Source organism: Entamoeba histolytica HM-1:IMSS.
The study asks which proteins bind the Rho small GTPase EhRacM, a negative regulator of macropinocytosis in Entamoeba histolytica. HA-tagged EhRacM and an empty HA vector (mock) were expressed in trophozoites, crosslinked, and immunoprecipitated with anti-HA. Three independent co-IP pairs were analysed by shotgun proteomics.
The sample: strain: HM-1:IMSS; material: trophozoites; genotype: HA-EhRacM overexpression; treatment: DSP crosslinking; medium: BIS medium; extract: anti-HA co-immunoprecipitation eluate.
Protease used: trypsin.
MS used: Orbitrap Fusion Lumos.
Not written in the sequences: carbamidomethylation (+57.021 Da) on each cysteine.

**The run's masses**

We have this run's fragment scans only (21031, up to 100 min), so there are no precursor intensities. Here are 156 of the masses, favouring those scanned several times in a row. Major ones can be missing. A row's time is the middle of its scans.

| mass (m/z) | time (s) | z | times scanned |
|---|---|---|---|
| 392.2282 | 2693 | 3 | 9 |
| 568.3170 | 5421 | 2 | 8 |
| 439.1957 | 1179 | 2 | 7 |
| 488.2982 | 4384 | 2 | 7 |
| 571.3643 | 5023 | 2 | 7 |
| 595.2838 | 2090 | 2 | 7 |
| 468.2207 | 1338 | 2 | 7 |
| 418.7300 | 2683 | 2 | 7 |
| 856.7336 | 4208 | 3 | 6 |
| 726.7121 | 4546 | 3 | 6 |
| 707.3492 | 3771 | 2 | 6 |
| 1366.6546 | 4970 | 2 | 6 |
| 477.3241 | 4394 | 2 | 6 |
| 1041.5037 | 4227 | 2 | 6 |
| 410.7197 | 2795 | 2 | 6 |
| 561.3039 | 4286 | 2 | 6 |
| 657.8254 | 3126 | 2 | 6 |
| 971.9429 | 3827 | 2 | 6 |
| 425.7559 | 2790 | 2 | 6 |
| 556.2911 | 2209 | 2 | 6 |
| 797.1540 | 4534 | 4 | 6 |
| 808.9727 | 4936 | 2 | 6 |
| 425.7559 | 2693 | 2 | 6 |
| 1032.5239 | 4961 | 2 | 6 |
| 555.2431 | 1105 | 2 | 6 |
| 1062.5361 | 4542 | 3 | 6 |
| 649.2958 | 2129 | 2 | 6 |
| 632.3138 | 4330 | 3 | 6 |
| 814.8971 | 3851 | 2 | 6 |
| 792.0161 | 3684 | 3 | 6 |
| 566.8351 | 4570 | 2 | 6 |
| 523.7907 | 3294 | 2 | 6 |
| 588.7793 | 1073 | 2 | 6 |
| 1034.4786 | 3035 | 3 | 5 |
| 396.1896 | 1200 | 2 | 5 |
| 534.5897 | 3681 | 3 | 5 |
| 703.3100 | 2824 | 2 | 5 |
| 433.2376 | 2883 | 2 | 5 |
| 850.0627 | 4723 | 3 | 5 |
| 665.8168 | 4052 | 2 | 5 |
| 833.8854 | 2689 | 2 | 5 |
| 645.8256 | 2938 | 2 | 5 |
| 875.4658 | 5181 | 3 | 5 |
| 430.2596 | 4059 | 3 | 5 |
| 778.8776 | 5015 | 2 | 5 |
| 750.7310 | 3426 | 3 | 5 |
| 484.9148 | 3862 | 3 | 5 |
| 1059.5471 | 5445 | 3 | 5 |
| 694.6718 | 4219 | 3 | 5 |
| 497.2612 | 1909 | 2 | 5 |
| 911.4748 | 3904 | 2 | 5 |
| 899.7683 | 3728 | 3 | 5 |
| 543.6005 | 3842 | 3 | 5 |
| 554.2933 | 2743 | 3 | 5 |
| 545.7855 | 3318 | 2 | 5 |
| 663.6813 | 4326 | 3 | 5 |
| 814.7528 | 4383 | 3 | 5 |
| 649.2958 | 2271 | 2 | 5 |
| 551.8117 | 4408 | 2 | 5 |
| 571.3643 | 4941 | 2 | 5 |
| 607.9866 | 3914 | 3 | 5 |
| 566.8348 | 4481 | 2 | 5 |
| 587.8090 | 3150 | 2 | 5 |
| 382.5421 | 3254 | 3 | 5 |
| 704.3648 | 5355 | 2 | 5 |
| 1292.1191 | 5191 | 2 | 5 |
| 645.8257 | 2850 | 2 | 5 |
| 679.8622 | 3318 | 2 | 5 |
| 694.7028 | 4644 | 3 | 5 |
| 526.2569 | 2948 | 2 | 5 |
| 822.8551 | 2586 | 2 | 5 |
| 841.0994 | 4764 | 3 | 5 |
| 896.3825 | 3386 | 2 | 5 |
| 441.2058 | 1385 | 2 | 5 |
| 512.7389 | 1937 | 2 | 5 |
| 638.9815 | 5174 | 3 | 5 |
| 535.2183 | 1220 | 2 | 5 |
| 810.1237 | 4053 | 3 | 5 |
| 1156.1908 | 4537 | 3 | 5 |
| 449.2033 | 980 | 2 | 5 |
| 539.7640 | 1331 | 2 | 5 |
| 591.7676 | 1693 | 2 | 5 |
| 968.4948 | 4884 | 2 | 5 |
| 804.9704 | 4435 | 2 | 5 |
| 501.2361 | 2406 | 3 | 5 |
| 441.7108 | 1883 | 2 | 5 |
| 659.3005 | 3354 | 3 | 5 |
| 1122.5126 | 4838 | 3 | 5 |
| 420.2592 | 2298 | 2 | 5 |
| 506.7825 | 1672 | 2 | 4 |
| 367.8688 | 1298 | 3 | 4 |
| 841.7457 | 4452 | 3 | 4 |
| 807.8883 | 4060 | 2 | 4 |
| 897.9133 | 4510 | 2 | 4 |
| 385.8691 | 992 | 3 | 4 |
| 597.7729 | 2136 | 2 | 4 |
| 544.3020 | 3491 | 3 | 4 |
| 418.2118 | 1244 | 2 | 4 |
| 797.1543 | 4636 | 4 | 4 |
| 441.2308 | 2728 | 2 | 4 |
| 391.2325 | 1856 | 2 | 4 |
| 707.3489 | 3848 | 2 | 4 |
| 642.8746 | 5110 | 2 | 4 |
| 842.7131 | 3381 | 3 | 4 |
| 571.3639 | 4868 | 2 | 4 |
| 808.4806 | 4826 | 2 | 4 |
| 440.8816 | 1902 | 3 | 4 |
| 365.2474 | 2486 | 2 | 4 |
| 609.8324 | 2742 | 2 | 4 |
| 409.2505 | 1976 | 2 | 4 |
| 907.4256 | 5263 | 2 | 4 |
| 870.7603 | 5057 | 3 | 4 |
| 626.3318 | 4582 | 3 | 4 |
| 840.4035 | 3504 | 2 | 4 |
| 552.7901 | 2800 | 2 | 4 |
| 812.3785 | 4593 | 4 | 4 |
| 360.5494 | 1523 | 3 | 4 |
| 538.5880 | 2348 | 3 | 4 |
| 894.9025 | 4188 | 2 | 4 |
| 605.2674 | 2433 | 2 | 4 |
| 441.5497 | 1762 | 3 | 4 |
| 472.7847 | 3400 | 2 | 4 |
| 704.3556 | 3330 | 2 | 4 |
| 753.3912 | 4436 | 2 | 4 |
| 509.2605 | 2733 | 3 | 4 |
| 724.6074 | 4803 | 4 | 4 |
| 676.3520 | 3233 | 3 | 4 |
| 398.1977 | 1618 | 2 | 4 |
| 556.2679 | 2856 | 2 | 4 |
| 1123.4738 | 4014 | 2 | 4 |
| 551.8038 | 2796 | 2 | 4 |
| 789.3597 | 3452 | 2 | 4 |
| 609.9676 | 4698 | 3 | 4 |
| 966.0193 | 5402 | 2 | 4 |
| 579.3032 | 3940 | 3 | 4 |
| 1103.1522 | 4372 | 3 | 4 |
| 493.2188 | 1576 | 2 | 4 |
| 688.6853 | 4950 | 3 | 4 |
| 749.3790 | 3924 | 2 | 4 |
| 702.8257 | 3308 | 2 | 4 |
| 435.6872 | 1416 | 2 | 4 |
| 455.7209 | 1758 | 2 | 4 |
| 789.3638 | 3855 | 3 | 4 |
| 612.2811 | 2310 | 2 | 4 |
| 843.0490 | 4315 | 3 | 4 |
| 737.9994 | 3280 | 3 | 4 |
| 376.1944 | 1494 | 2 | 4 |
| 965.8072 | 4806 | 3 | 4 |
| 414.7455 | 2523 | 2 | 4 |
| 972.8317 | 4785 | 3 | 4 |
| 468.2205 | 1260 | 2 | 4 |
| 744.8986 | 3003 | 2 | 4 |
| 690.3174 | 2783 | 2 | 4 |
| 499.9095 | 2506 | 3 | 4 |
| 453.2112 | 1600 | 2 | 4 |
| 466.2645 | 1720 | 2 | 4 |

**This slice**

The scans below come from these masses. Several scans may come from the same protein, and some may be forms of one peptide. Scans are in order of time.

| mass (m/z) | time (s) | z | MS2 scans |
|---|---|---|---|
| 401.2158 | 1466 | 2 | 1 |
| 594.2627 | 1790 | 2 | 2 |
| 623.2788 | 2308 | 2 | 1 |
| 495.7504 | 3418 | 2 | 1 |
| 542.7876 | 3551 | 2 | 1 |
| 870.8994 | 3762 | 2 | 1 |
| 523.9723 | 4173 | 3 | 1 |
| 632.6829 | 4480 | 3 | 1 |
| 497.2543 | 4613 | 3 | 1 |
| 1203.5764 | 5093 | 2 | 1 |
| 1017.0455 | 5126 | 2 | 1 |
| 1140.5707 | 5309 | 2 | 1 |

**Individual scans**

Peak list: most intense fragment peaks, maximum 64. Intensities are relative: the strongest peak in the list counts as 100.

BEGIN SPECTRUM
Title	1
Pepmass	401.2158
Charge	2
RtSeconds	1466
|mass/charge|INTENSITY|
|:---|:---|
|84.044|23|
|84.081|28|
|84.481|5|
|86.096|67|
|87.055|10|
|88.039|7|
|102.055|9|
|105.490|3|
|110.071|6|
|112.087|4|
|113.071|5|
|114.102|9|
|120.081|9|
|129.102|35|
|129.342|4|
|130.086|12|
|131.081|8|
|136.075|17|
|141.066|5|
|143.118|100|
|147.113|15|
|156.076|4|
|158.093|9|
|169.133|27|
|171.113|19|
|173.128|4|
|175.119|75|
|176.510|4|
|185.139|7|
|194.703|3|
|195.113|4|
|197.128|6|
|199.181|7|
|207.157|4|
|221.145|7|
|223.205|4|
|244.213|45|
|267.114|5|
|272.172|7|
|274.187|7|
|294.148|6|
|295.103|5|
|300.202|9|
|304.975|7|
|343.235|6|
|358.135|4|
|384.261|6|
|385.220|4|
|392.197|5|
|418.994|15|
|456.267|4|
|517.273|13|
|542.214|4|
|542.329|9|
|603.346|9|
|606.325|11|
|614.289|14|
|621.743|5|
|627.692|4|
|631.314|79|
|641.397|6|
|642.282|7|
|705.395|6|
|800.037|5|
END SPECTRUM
Assignments: y1 +R = 175.119 | y2 +V = 274.187 | y4 +DQ = 517.273 | y5 +N = 631.314 | b2 +GI = 171.113 | y1-NH3 = 158.093 | y3-NH3 = 385.220 | y5-NH3 = 614.289 | a2 = 143.118 | internal NDQ = 358.135 | imm(Q-NH3) = 84.044 | imm(L/I) = 86.096 | imm(N) = 87.055 | imm(D) = 88.039 | imm(R-NH3) = 112.087
Interpretation: GINDQVR, probability 65% / anything else, probability 35%

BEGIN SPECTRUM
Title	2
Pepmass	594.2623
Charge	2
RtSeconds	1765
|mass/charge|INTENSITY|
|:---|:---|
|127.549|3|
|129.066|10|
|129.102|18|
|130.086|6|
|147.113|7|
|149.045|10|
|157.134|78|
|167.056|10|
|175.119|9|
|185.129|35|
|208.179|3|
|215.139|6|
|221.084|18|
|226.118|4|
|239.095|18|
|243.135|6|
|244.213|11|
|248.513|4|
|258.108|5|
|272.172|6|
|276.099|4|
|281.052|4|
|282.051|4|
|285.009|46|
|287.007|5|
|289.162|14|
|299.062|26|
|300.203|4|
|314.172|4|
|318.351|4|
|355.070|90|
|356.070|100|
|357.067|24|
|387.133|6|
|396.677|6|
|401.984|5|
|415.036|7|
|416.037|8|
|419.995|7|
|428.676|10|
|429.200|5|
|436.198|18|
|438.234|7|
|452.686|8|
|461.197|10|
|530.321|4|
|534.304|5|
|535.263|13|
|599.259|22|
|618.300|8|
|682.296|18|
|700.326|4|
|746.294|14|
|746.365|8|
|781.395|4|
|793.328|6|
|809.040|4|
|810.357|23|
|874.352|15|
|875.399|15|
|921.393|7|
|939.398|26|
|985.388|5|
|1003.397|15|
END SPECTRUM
Assignments: y1 +R = 175.119 | y2 +N = 289.162 | y3 +M(ox) = 436.198 | y4 +Y = 599.259 | y5 +M(ox) = 746.294 | y6 +Q = 874.352 | y7 +E = 1003.397 | b2 +AL = 185.129 | b3 +E = 314.172 | y4-CH4SO = 535.263 | y5-CH4SO = 682.296 | y6-CH4SO = 810.357 | y7-CH4SO = 939.398 | y7-H2O = 985.388 | a2 = 157.134
Interpretation: ALEQM(ox)YM(ox)NR, probability 99%

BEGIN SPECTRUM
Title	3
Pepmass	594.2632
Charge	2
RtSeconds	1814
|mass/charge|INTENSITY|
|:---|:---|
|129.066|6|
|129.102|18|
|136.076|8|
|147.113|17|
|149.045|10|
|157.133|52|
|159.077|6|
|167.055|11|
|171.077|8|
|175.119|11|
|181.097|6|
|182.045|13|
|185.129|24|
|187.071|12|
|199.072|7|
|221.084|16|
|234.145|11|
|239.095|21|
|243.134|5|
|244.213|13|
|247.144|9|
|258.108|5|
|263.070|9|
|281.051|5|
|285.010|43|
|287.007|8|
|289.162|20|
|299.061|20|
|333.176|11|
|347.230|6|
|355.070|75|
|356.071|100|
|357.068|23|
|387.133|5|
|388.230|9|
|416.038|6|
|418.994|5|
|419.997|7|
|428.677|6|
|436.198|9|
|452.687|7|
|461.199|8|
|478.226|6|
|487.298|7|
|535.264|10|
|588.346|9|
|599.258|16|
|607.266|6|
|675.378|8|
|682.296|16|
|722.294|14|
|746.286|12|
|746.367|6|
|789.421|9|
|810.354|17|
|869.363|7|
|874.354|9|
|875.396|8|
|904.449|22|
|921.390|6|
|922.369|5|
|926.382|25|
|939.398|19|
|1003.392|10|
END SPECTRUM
Same precursor as scan 2. Shared peaks include scan 2's b2, y1, y2, y3, y4, y6 and y7.
Assignments: y1 +R = 175.119 | y2 +N = 289.162 | y3 +M(ox) = 436.198 | y4 +Y = 599.258 | y6 +QM(ox) = 874.354 | y7 +E = 1003.392 | b2 +AL = 185.129 | y4-CH4SO = 535.264 | y5-CH4SO = 682.296 | y6-CH4SO = 810.354 | y7-CH4SO = 939.398 | a2 = 157.133 | imm(Y) = 136.076
Interpretation: ALEQM(ox)YM(ox)NR, probability 99%

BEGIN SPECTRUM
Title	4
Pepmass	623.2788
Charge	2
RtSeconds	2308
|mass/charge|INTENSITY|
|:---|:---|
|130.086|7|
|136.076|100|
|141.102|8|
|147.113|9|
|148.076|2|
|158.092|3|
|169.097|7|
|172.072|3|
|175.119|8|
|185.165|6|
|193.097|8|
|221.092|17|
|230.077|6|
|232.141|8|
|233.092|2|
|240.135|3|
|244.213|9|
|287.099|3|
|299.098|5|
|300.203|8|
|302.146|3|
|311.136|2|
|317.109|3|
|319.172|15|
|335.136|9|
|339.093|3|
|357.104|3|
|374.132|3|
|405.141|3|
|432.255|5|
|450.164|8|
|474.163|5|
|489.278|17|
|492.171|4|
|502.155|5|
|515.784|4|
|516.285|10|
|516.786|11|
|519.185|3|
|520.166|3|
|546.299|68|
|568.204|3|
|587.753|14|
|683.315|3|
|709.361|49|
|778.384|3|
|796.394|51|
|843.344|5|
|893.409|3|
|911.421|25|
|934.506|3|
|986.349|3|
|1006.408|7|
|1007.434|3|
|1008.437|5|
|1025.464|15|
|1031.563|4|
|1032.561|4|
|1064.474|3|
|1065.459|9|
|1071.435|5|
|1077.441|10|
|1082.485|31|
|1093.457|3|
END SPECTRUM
Assignments: y1 +R = 175.119 | y2 +G = 232.141 | y3 +S = 319.172 | y4 +L = 432.255 | y5 +G = 489.278 | y6 +G = 546.299 | y7 +Y = 709.361 | y8 +S = 796.394 | y9 +D = 911.421 | y10 +N = 1025.464 | y11 +G = 1082.485 | b2 +YG = 221.092 | b3 +N = 335.136 | b4 +D = 450.164 | b11 = 1071.435 | y1-NH3 = 158.092 | y3-NH3 = 302.146 | y8-H2O = 778.384 | y9-H2O = 893.409 | y10-NH3 = 1008.437 | y11-H2O = 1064.474 | y11-NH3 = 1065.459 | b5-H2O = 519.185 | b5-NH3 = 520.166 | a2 = 193.097 | internal GN = 172.072 | internal ND = 230.077 | internal GND = 287.099 | internal NDS-H2O = 299.098 | internal NDS = 317.109 | internal GNDS = 374.132 | imm(Y) = 136.076
Interpretation: YGNDSYGGLSGR, probability 99%

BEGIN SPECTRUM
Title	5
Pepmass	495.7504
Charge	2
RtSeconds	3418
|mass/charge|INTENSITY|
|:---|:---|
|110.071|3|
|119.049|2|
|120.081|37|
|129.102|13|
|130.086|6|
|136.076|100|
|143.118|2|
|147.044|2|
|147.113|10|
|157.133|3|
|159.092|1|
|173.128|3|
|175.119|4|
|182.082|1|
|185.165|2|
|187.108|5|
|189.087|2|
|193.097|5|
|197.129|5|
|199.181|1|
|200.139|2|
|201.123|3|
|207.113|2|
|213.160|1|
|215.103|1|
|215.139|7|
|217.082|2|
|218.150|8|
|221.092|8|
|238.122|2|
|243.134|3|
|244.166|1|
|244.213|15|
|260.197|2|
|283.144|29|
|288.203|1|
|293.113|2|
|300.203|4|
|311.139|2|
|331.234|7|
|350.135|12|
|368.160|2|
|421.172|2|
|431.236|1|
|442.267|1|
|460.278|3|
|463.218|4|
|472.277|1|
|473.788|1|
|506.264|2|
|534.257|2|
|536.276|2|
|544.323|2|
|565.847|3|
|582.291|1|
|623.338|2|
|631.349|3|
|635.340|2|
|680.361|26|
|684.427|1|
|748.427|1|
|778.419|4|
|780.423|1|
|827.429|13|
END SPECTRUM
Assignments: y1 +K = 147.113 | y2 +A = 218.150 | y3 +L = 331.234 | y4 +E = 460.278 | y5 +Y = 623.338 | y6 +G = 680.361 | y7 +F = 827.429 | b2 +YF = 311.139 | b3 +G = 368.160 | y1-H2O = 129.102 | y1-NH3 = 130.086 | y2-H2O = 200.139 | y2-NH3 = 201.123 | y4-H2O = 442.267 | a2 = 283.144 | internal GY-CO = 193.097 | internal EL-CO = 215.139 | internal GY = 221.092 | internal EL = 243.134 | internal YE = 293.113 | internal GYE = 350.135 | internal GYEL = 463.218 | imm(F) = 120.081 | imm(Y) = 136.076
Interpretation: YFGYELAK, probability 99%

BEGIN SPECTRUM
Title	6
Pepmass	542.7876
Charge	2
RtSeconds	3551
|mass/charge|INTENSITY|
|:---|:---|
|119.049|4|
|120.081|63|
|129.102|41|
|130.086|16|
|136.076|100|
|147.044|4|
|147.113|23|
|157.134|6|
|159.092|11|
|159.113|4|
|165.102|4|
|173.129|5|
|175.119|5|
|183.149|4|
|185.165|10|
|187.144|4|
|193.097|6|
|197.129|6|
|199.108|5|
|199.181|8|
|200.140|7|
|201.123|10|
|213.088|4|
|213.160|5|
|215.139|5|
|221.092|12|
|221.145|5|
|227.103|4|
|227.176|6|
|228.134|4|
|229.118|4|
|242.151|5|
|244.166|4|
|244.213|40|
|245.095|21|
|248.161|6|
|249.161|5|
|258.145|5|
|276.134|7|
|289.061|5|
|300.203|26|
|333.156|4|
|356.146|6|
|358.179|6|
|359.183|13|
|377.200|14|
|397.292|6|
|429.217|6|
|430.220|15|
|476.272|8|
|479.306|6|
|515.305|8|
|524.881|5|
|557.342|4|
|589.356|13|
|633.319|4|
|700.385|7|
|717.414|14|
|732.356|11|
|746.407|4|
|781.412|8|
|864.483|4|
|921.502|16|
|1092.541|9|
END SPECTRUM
Assignments: y1 +K = 147.113 | y3 +TE = 377.200 | y4 +V = 476.272 | y5 +L = 589.356 | y6 +Q = 717.414 | y7 +F = 864.483 | y8 +G = 921.502 | b2 +YG = 221.092 | y1-H2O = 129.102 | y1-NH3 = 130.086 | y2-H2O = 258.145 | y6-NH3 = 700.385 | a2 = 193.097 | internal VT-CO = 173.129 | internal LV-CO = 185.165 | internal VT = 201.123 | internal LV = 213.160 | internal QL = 242.151 | internal FQ = 276.134 | internal GFQ = 333.156 | imm(F) = 120.081 | imm(Y) = 136.076
Interpretation: YGFQLVTEK, probability 99%

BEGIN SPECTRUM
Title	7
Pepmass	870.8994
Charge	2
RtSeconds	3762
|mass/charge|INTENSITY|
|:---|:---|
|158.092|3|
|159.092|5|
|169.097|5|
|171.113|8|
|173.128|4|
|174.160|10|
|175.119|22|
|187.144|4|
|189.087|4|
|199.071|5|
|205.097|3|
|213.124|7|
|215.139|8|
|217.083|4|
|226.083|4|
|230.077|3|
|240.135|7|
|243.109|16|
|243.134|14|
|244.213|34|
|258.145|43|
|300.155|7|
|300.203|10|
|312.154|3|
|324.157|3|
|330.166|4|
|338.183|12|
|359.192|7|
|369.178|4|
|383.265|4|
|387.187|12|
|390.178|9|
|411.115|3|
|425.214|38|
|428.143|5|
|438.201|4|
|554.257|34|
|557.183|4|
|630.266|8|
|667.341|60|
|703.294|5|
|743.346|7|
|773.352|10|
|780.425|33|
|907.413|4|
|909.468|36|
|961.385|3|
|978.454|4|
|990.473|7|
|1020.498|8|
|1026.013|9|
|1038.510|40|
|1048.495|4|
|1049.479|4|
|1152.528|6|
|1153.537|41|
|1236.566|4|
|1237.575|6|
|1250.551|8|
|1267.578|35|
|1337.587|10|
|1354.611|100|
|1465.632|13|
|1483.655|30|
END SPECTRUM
Assignments: y1 +R = 175.119 | y2 +Y = 338.183 | y3 +S = 425.214 | y4 +E = 554.257 | y5 +L = 667.341 | y6 +I = 780.425 | y7 +E = 909.468 | y8 +E = 1038.510 | y9 +D = 1153.537 | y10 +N = 1267.578 | y11 +S = 1354.611 | y12 +E = 1483.655 | b3 +SGL = 258.145 | b4 +E = 387.187 | b7 +SND = 703.294 | y1-NH3 = 158.092 | y8-H2O = 1020.498 | y10-NH3 = 1250.551 | y11-NH3 = 1337.587 | y12-H2O = 1465.632 | b3-H2O = 240.135 | b4-H2O = 369.178 | a4 = 359.192 | internal GL = 171.113 | internal ES-CO = 189.087 | internal ES-H2O = 199.071 | internal LE-CO = 215.139 | internal ES = 217.083 | internal ND = 230.077 | internal LE = 243.134 | internal GLE = 300.155 | internal LES-H2O = 312.154 | internal LES = 330.166
Interpretation: SGLESNDEEILESYR, probability 99%

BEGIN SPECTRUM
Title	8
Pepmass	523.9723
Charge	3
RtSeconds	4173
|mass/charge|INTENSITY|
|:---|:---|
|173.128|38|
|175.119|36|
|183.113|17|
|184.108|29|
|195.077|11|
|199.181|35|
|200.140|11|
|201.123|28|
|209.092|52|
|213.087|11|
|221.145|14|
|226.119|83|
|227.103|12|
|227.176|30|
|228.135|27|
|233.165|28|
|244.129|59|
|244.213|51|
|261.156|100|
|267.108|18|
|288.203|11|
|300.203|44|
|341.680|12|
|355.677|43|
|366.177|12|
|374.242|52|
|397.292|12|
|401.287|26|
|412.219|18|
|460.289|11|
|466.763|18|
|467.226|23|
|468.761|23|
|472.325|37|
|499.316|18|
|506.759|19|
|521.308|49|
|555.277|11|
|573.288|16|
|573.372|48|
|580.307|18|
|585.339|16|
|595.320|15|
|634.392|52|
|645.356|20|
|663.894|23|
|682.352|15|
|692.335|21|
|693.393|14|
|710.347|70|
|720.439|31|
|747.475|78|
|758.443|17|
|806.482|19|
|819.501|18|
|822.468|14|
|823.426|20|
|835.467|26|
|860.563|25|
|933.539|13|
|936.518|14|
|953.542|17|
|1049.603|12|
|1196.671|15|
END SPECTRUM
Assignments: y2 +NK = 261.156 | y3 +I = 374.242 | y4 +F = 521.308 | y5 +L = 634.392 | y6 +L = 747.475 | y7 +I = 860.563 | y8++ +H = 499.316 | y11++ +TVE = 663.894 | b2 +DK = 244.129 | b5 +TVE = 573.288 | b6 +H = 710.347 | b6++ = 355.677 | b7 +I = 823.426 | b7++ = 412.219 | b8 +L = 936.518 | b8++ = 468.761 | b9 +L = 1049.603 | b10 +F = 1196.671 | b2-H2O = 226.119 | b2-NH3 = 227.103 | b5-H2O = 555.277 | b6-H2O = 692.335 | a6 = 682.352 | internal TV-CO = 173.128 | internal TV-H2O = 183.113 | internal IL-CO = 199.181 | internal IN-CO = 200.140 | internal TV = 201.123 | internal IL = 227.176 | internal IN = 228.135 | internal EH = 267.108 | internal VEH = 366.177 | internal TVEH = 467.226
Interpretation: DKTVEHILLFINK, probability 99%

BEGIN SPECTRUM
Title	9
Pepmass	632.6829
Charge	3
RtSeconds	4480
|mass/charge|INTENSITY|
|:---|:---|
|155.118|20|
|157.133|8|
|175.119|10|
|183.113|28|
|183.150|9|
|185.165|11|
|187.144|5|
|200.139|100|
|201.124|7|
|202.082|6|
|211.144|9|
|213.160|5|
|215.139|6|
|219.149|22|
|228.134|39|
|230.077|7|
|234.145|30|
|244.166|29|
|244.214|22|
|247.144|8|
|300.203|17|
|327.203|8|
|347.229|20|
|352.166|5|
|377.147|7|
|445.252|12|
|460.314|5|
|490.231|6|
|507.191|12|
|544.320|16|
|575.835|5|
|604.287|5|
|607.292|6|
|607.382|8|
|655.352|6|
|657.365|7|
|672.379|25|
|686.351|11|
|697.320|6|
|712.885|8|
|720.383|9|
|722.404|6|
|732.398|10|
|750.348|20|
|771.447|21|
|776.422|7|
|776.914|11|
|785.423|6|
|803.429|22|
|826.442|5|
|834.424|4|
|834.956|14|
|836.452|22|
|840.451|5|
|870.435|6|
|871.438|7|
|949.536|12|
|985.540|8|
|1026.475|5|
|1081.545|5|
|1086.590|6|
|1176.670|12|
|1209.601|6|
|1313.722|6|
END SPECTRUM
Assignments: y2 +SK = 234.145 | y3 +L = 347.229 | y4 +I = 460.314 | y5 +F = 607.382 | y6 +D = 722.404 | y7 +N = 836.452 | y8 +L = 949.536 | y10 +NL = 1176.670 | y11 +H = 1313.722 | y11++ = 657.365 | y13++ +QQ = 785.423 | y14++ +V = 834.956 | b2 +NL = 228.134 | b3 +V = 327.203 | b6 +QQH = 720.383 | b7 +N = 834.424 | y12-NH3++ = 712.885 | y13-H2O++ = 776.422 | y13-NH3++ = 776.914 | y14-NH3++ = 826.442 | a2 = 200.139 | internal LS-H2O = 183.113 | internal LV-CO = 185.165 | internal LS = 201.124 | internal ND-CO = 202.082 | internal LV = 213.160 | internal ND = 230.077 | internal NDF = 377.147 | internal LNDF = 490.231
Interpretation: NLVQQHNLLNDFILSK, probability 99%

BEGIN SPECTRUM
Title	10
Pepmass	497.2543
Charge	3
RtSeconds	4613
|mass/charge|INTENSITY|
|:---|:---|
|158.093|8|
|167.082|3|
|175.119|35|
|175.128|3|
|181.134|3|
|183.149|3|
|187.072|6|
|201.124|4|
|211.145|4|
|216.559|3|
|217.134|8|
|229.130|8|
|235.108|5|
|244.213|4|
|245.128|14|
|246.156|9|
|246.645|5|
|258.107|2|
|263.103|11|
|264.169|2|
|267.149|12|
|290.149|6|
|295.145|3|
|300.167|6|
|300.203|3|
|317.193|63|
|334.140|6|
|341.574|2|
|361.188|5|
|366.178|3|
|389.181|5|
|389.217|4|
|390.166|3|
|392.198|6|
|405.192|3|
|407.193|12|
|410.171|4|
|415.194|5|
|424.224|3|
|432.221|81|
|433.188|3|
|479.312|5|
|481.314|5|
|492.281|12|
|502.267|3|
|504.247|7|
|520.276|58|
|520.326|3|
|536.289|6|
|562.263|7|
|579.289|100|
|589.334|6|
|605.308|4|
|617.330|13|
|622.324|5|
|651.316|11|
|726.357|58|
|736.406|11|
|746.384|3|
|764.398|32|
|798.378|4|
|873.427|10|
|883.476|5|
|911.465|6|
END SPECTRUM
Assignments: y1 +R = 175.119 | y2 +A = 246.156 | y3 +A = 317.193 | y4 +D = 432.221 | y5 +F = 579.289 | y5++ = 290.149 | y6 +F = 726.357 | y7 +F = 873.427 | b3 +KYD = 407.193 | b4 +I = 520.276 | b5 +P = 617.330 | b6 +F = 764.398 | b7 +F = 911.465 | y1-NH3 = 158.093 | y2-NH3 = 229.130 | y3-NH3 = 300.167 | y4-NH3 = 415.194 | y5-NH3 = 562.263 | b3-H2O = 389.181 | b3-NH3 = 390.166 | b4-H2O = 502.267 | b6-H2O = 746.384 | a2 = 264.169 | a4 = 492.281 | a5 = 589.334 | a6 = 736.406 | a7 = 883.476 | internal IP-CO = 183.149 | internal DA = 187.072 | internal IP = 211.145 | internal PF-CO = 217.134 | internal FD-CO = 235.108 | internal PF = 245.128 | internal DAA = 258.107 | internal FD = 263.103 | internal FF-CO = 267.149 | internal FF = 295.145 | internal FDA = 334.140 | internal PFF = 392.198 | internal FFD = 410.171
Interpretation: KYDIPFFFDAAR, probability 99%

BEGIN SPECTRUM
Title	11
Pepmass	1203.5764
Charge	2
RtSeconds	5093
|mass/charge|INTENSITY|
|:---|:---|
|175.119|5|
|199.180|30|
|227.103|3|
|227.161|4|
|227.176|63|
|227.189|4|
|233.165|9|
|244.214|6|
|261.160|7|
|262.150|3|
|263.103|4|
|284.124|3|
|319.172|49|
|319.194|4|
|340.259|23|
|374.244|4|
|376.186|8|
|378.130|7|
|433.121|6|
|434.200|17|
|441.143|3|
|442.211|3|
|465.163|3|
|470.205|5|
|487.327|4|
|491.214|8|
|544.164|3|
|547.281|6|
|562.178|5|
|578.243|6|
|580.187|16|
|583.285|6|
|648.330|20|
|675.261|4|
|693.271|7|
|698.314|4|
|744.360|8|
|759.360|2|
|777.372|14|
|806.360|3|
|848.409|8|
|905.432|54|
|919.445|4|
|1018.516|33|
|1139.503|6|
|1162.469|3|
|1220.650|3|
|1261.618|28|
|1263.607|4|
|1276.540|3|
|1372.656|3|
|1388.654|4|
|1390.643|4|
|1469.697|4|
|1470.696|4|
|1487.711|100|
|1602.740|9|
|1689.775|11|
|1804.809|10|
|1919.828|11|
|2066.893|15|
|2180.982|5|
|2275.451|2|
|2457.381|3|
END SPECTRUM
Assignments: y1 +R = 175.119 | y2 +S = 262.150 | y3 +G = 319.172 | y4 +D = 434.200 | y5 +I = 547.281 | y6 +T = 648.330 | y7 +E = 777.372 | y8 +A = 848.409 | y9 +G = 905.432 | y10 +L = 1018.516 | y12 +GW = 1261.618 | y14 +PE = 1487.711 | y14++ = 744.360 | y15 +D = 1602.740 | y16 +S = 1689.775 | y17 +D = 1804.809 | y18 +D = 1919.828 | y19 +F = 2066.893 | b2 +II = 227.176 | b3 +I = 340.259 | b4 +F = 487.327 | b8 = 919.445 | y7-H2O = 759.360 | y13-H2O = 1372.656 | y14-H2O = 1469.697 | y14-NH3 = 1470.696 | a2 = 199.180 | internal PE = 227.103 | internal IF-CO = 233.165 | internal IF = 261.160 | internal FD = 263.103 | internal PEG = 284.124 | internal IIF = 374.244 | internal IFD = 376.186 | internal FDD = 378.130 | internal DDSD = 433.121 | internal FDDS = 465.163 | internal PEGW = 470.205 | internal IFDD = 491.214 | internal PEGWL = 583.285
Interpretation: IIIFDDSDPEGWLGAETIDGSR, probability 99%

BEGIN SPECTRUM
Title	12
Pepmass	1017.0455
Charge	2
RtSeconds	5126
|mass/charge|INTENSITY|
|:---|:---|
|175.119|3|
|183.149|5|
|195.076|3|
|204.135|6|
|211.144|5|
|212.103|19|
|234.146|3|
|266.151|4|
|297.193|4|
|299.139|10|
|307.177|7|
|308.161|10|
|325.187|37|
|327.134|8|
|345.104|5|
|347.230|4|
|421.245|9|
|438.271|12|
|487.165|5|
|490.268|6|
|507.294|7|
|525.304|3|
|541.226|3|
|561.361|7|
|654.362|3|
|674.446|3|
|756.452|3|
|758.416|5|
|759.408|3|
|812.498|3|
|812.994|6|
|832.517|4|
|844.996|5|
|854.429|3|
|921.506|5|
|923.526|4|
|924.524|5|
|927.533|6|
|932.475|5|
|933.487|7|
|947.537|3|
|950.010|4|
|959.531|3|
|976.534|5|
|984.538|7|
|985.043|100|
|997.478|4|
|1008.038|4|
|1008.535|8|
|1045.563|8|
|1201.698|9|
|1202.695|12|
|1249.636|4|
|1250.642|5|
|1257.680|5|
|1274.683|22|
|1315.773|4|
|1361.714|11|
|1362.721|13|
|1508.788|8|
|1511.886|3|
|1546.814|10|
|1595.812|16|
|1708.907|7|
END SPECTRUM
Assignments: y2 +SK = 234.146 | y3 +L = 347.230 | y5 +TL = 561.361 | y6 +L = 674.446 | y8 +SA = 832.517 | y9 +D = 947.537 | y12 +PTE = 1274.683 | y13 +S = 1361.714 | y14 +F = 1508.788 | y15 +S = 1595.812 | y16 +L = 1708.907 | b2 +NP = 212.103 | b3 +L = 325.187 | b4 +L = 438.271 | b5 +S = 525.304 | b7 +FS = 759.408 | b2-NH3 = 195.076 | b3-H2O = 307.177 | b3-NH3 = 308.161 | b4-NH3 = 421.245 | b5-H2O = 507.294 | b6-H2O = 654.362 | a3 = 297.193 | precursor-H2O++ = 1008.038 | precursor-NH3++ = 1008.535 | internal PL-CO = 183.149 | internal PL = 211.144 | y13 M+1 = 1362.721
Interpretation: NPLLSFSPTEDSALTLLSK, probability 99%

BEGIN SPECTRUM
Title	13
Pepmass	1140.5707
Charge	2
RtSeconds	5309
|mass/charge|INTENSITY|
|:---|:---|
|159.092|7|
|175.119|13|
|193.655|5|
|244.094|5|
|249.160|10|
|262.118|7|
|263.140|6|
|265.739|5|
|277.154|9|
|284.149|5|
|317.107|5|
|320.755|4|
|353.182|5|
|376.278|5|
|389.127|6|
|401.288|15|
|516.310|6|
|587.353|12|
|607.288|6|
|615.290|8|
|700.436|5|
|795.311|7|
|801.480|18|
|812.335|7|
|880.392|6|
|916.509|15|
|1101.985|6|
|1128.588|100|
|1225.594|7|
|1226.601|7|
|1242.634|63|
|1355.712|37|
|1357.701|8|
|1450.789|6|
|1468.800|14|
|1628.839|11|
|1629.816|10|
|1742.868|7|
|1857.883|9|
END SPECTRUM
Assignments: y1 +R = 175.119 | y3 +LI = 401.288 | y4 +D = 516.310 | y5 +A = 587.353 | y6 +I = 700.436 | y7 +T = 801.480 | y8 +D = 916.509 | y10 +PD = 1128.588 | y11 +N = 1242.634 | y12 +L = 1355.712 | y13 +L = 1468.800 | y14 +C = 1628.839 | y15 +N = 1742.868 | b2 +LY = 277.154 | b6 = 812.335 | y11-NH3 = 1225.594 | y13-H2O = 1450.789 | b6-NH3 = 795.311 | a2 = 249.160 | internal FN = 262.118 | y11-NH3 M+1 = 1226.601
Interpretation: LYFNNCLLNPDDTIADLIR, probability 99%

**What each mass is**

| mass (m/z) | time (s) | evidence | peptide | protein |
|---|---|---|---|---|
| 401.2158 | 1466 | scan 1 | GINDQVR (uncertain) | Tryptophanase, putative (C4M571), if the peptide is right |
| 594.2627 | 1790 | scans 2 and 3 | ALEQM(ox)YM(ox)NR | Tryptophanase, putative (C4M571) |
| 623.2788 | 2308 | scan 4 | YGNDSYGGLSGR | Tryptophanase, putative (C4M571) |
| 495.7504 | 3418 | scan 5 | YFGYELAK | Tryptophanase, putative (C4M571) |
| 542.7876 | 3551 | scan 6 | YGFQLVTEK | Variant sh3 domain containing protein (C4LYT8) |
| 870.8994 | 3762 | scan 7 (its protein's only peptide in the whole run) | SGLESNDEEILESYR | Isopentenyl-diphosphate delta-isomerase, putative (C4LZV4) (rests on one peptide) |
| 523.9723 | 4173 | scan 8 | DKTVEHILLFINK | Ubiquitin-like protein ATG12 (C4M000) |
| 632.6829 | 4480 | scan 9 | NLVQQHNLLNDFILSK | Uncharacterized protein (C4LS89) |
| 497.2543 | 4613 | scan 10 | KYDIPFFFDAAR | Tryptophanase, putative (C4M571) |
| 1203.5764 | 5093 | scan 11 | IIIFDDSDPEGWLGAETIDGSR | Variant sh3 domain containing protein (C4LYT8) |
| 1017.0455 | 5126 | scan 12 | NPLLSFSPTEDSALTLLSK | Uncharacterized protein (C4LS89) |
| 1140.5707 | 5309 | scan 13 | LYFNNCLLNPDDTIADLIR | Ubiquitin-like protein ATG12 (C4M000) |

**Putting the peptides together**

- Scans 2, 3, 4, 5 and 10: 4 peptides of Tryptophanase, putative (EHI_111610, C4M571). These scans cover residues 268-279, 359-370, 397-404 and 499-507 of its 538 residues. Scan 1 may belong here too.
- Scans 6 and 11: 2 peptides of Variant sh3 domain containing protein (EHI_010510, C4LYT8). These scans cover residues 79-87 and 305-326 of its 338 residues.
- Scans 8 and 13: 2 peptides of Ubiquitin-like protein ATG12 (EHI_065840, C4M000). These scans cover residues 66-78 and 89-107 of its 128 residues.
- Scans 9 and 12: 2 peptides of Uncharacterized protein (EHI_152960, C4LS89). These scans cover residues 623-641 and 807-822 of its 1408 residues.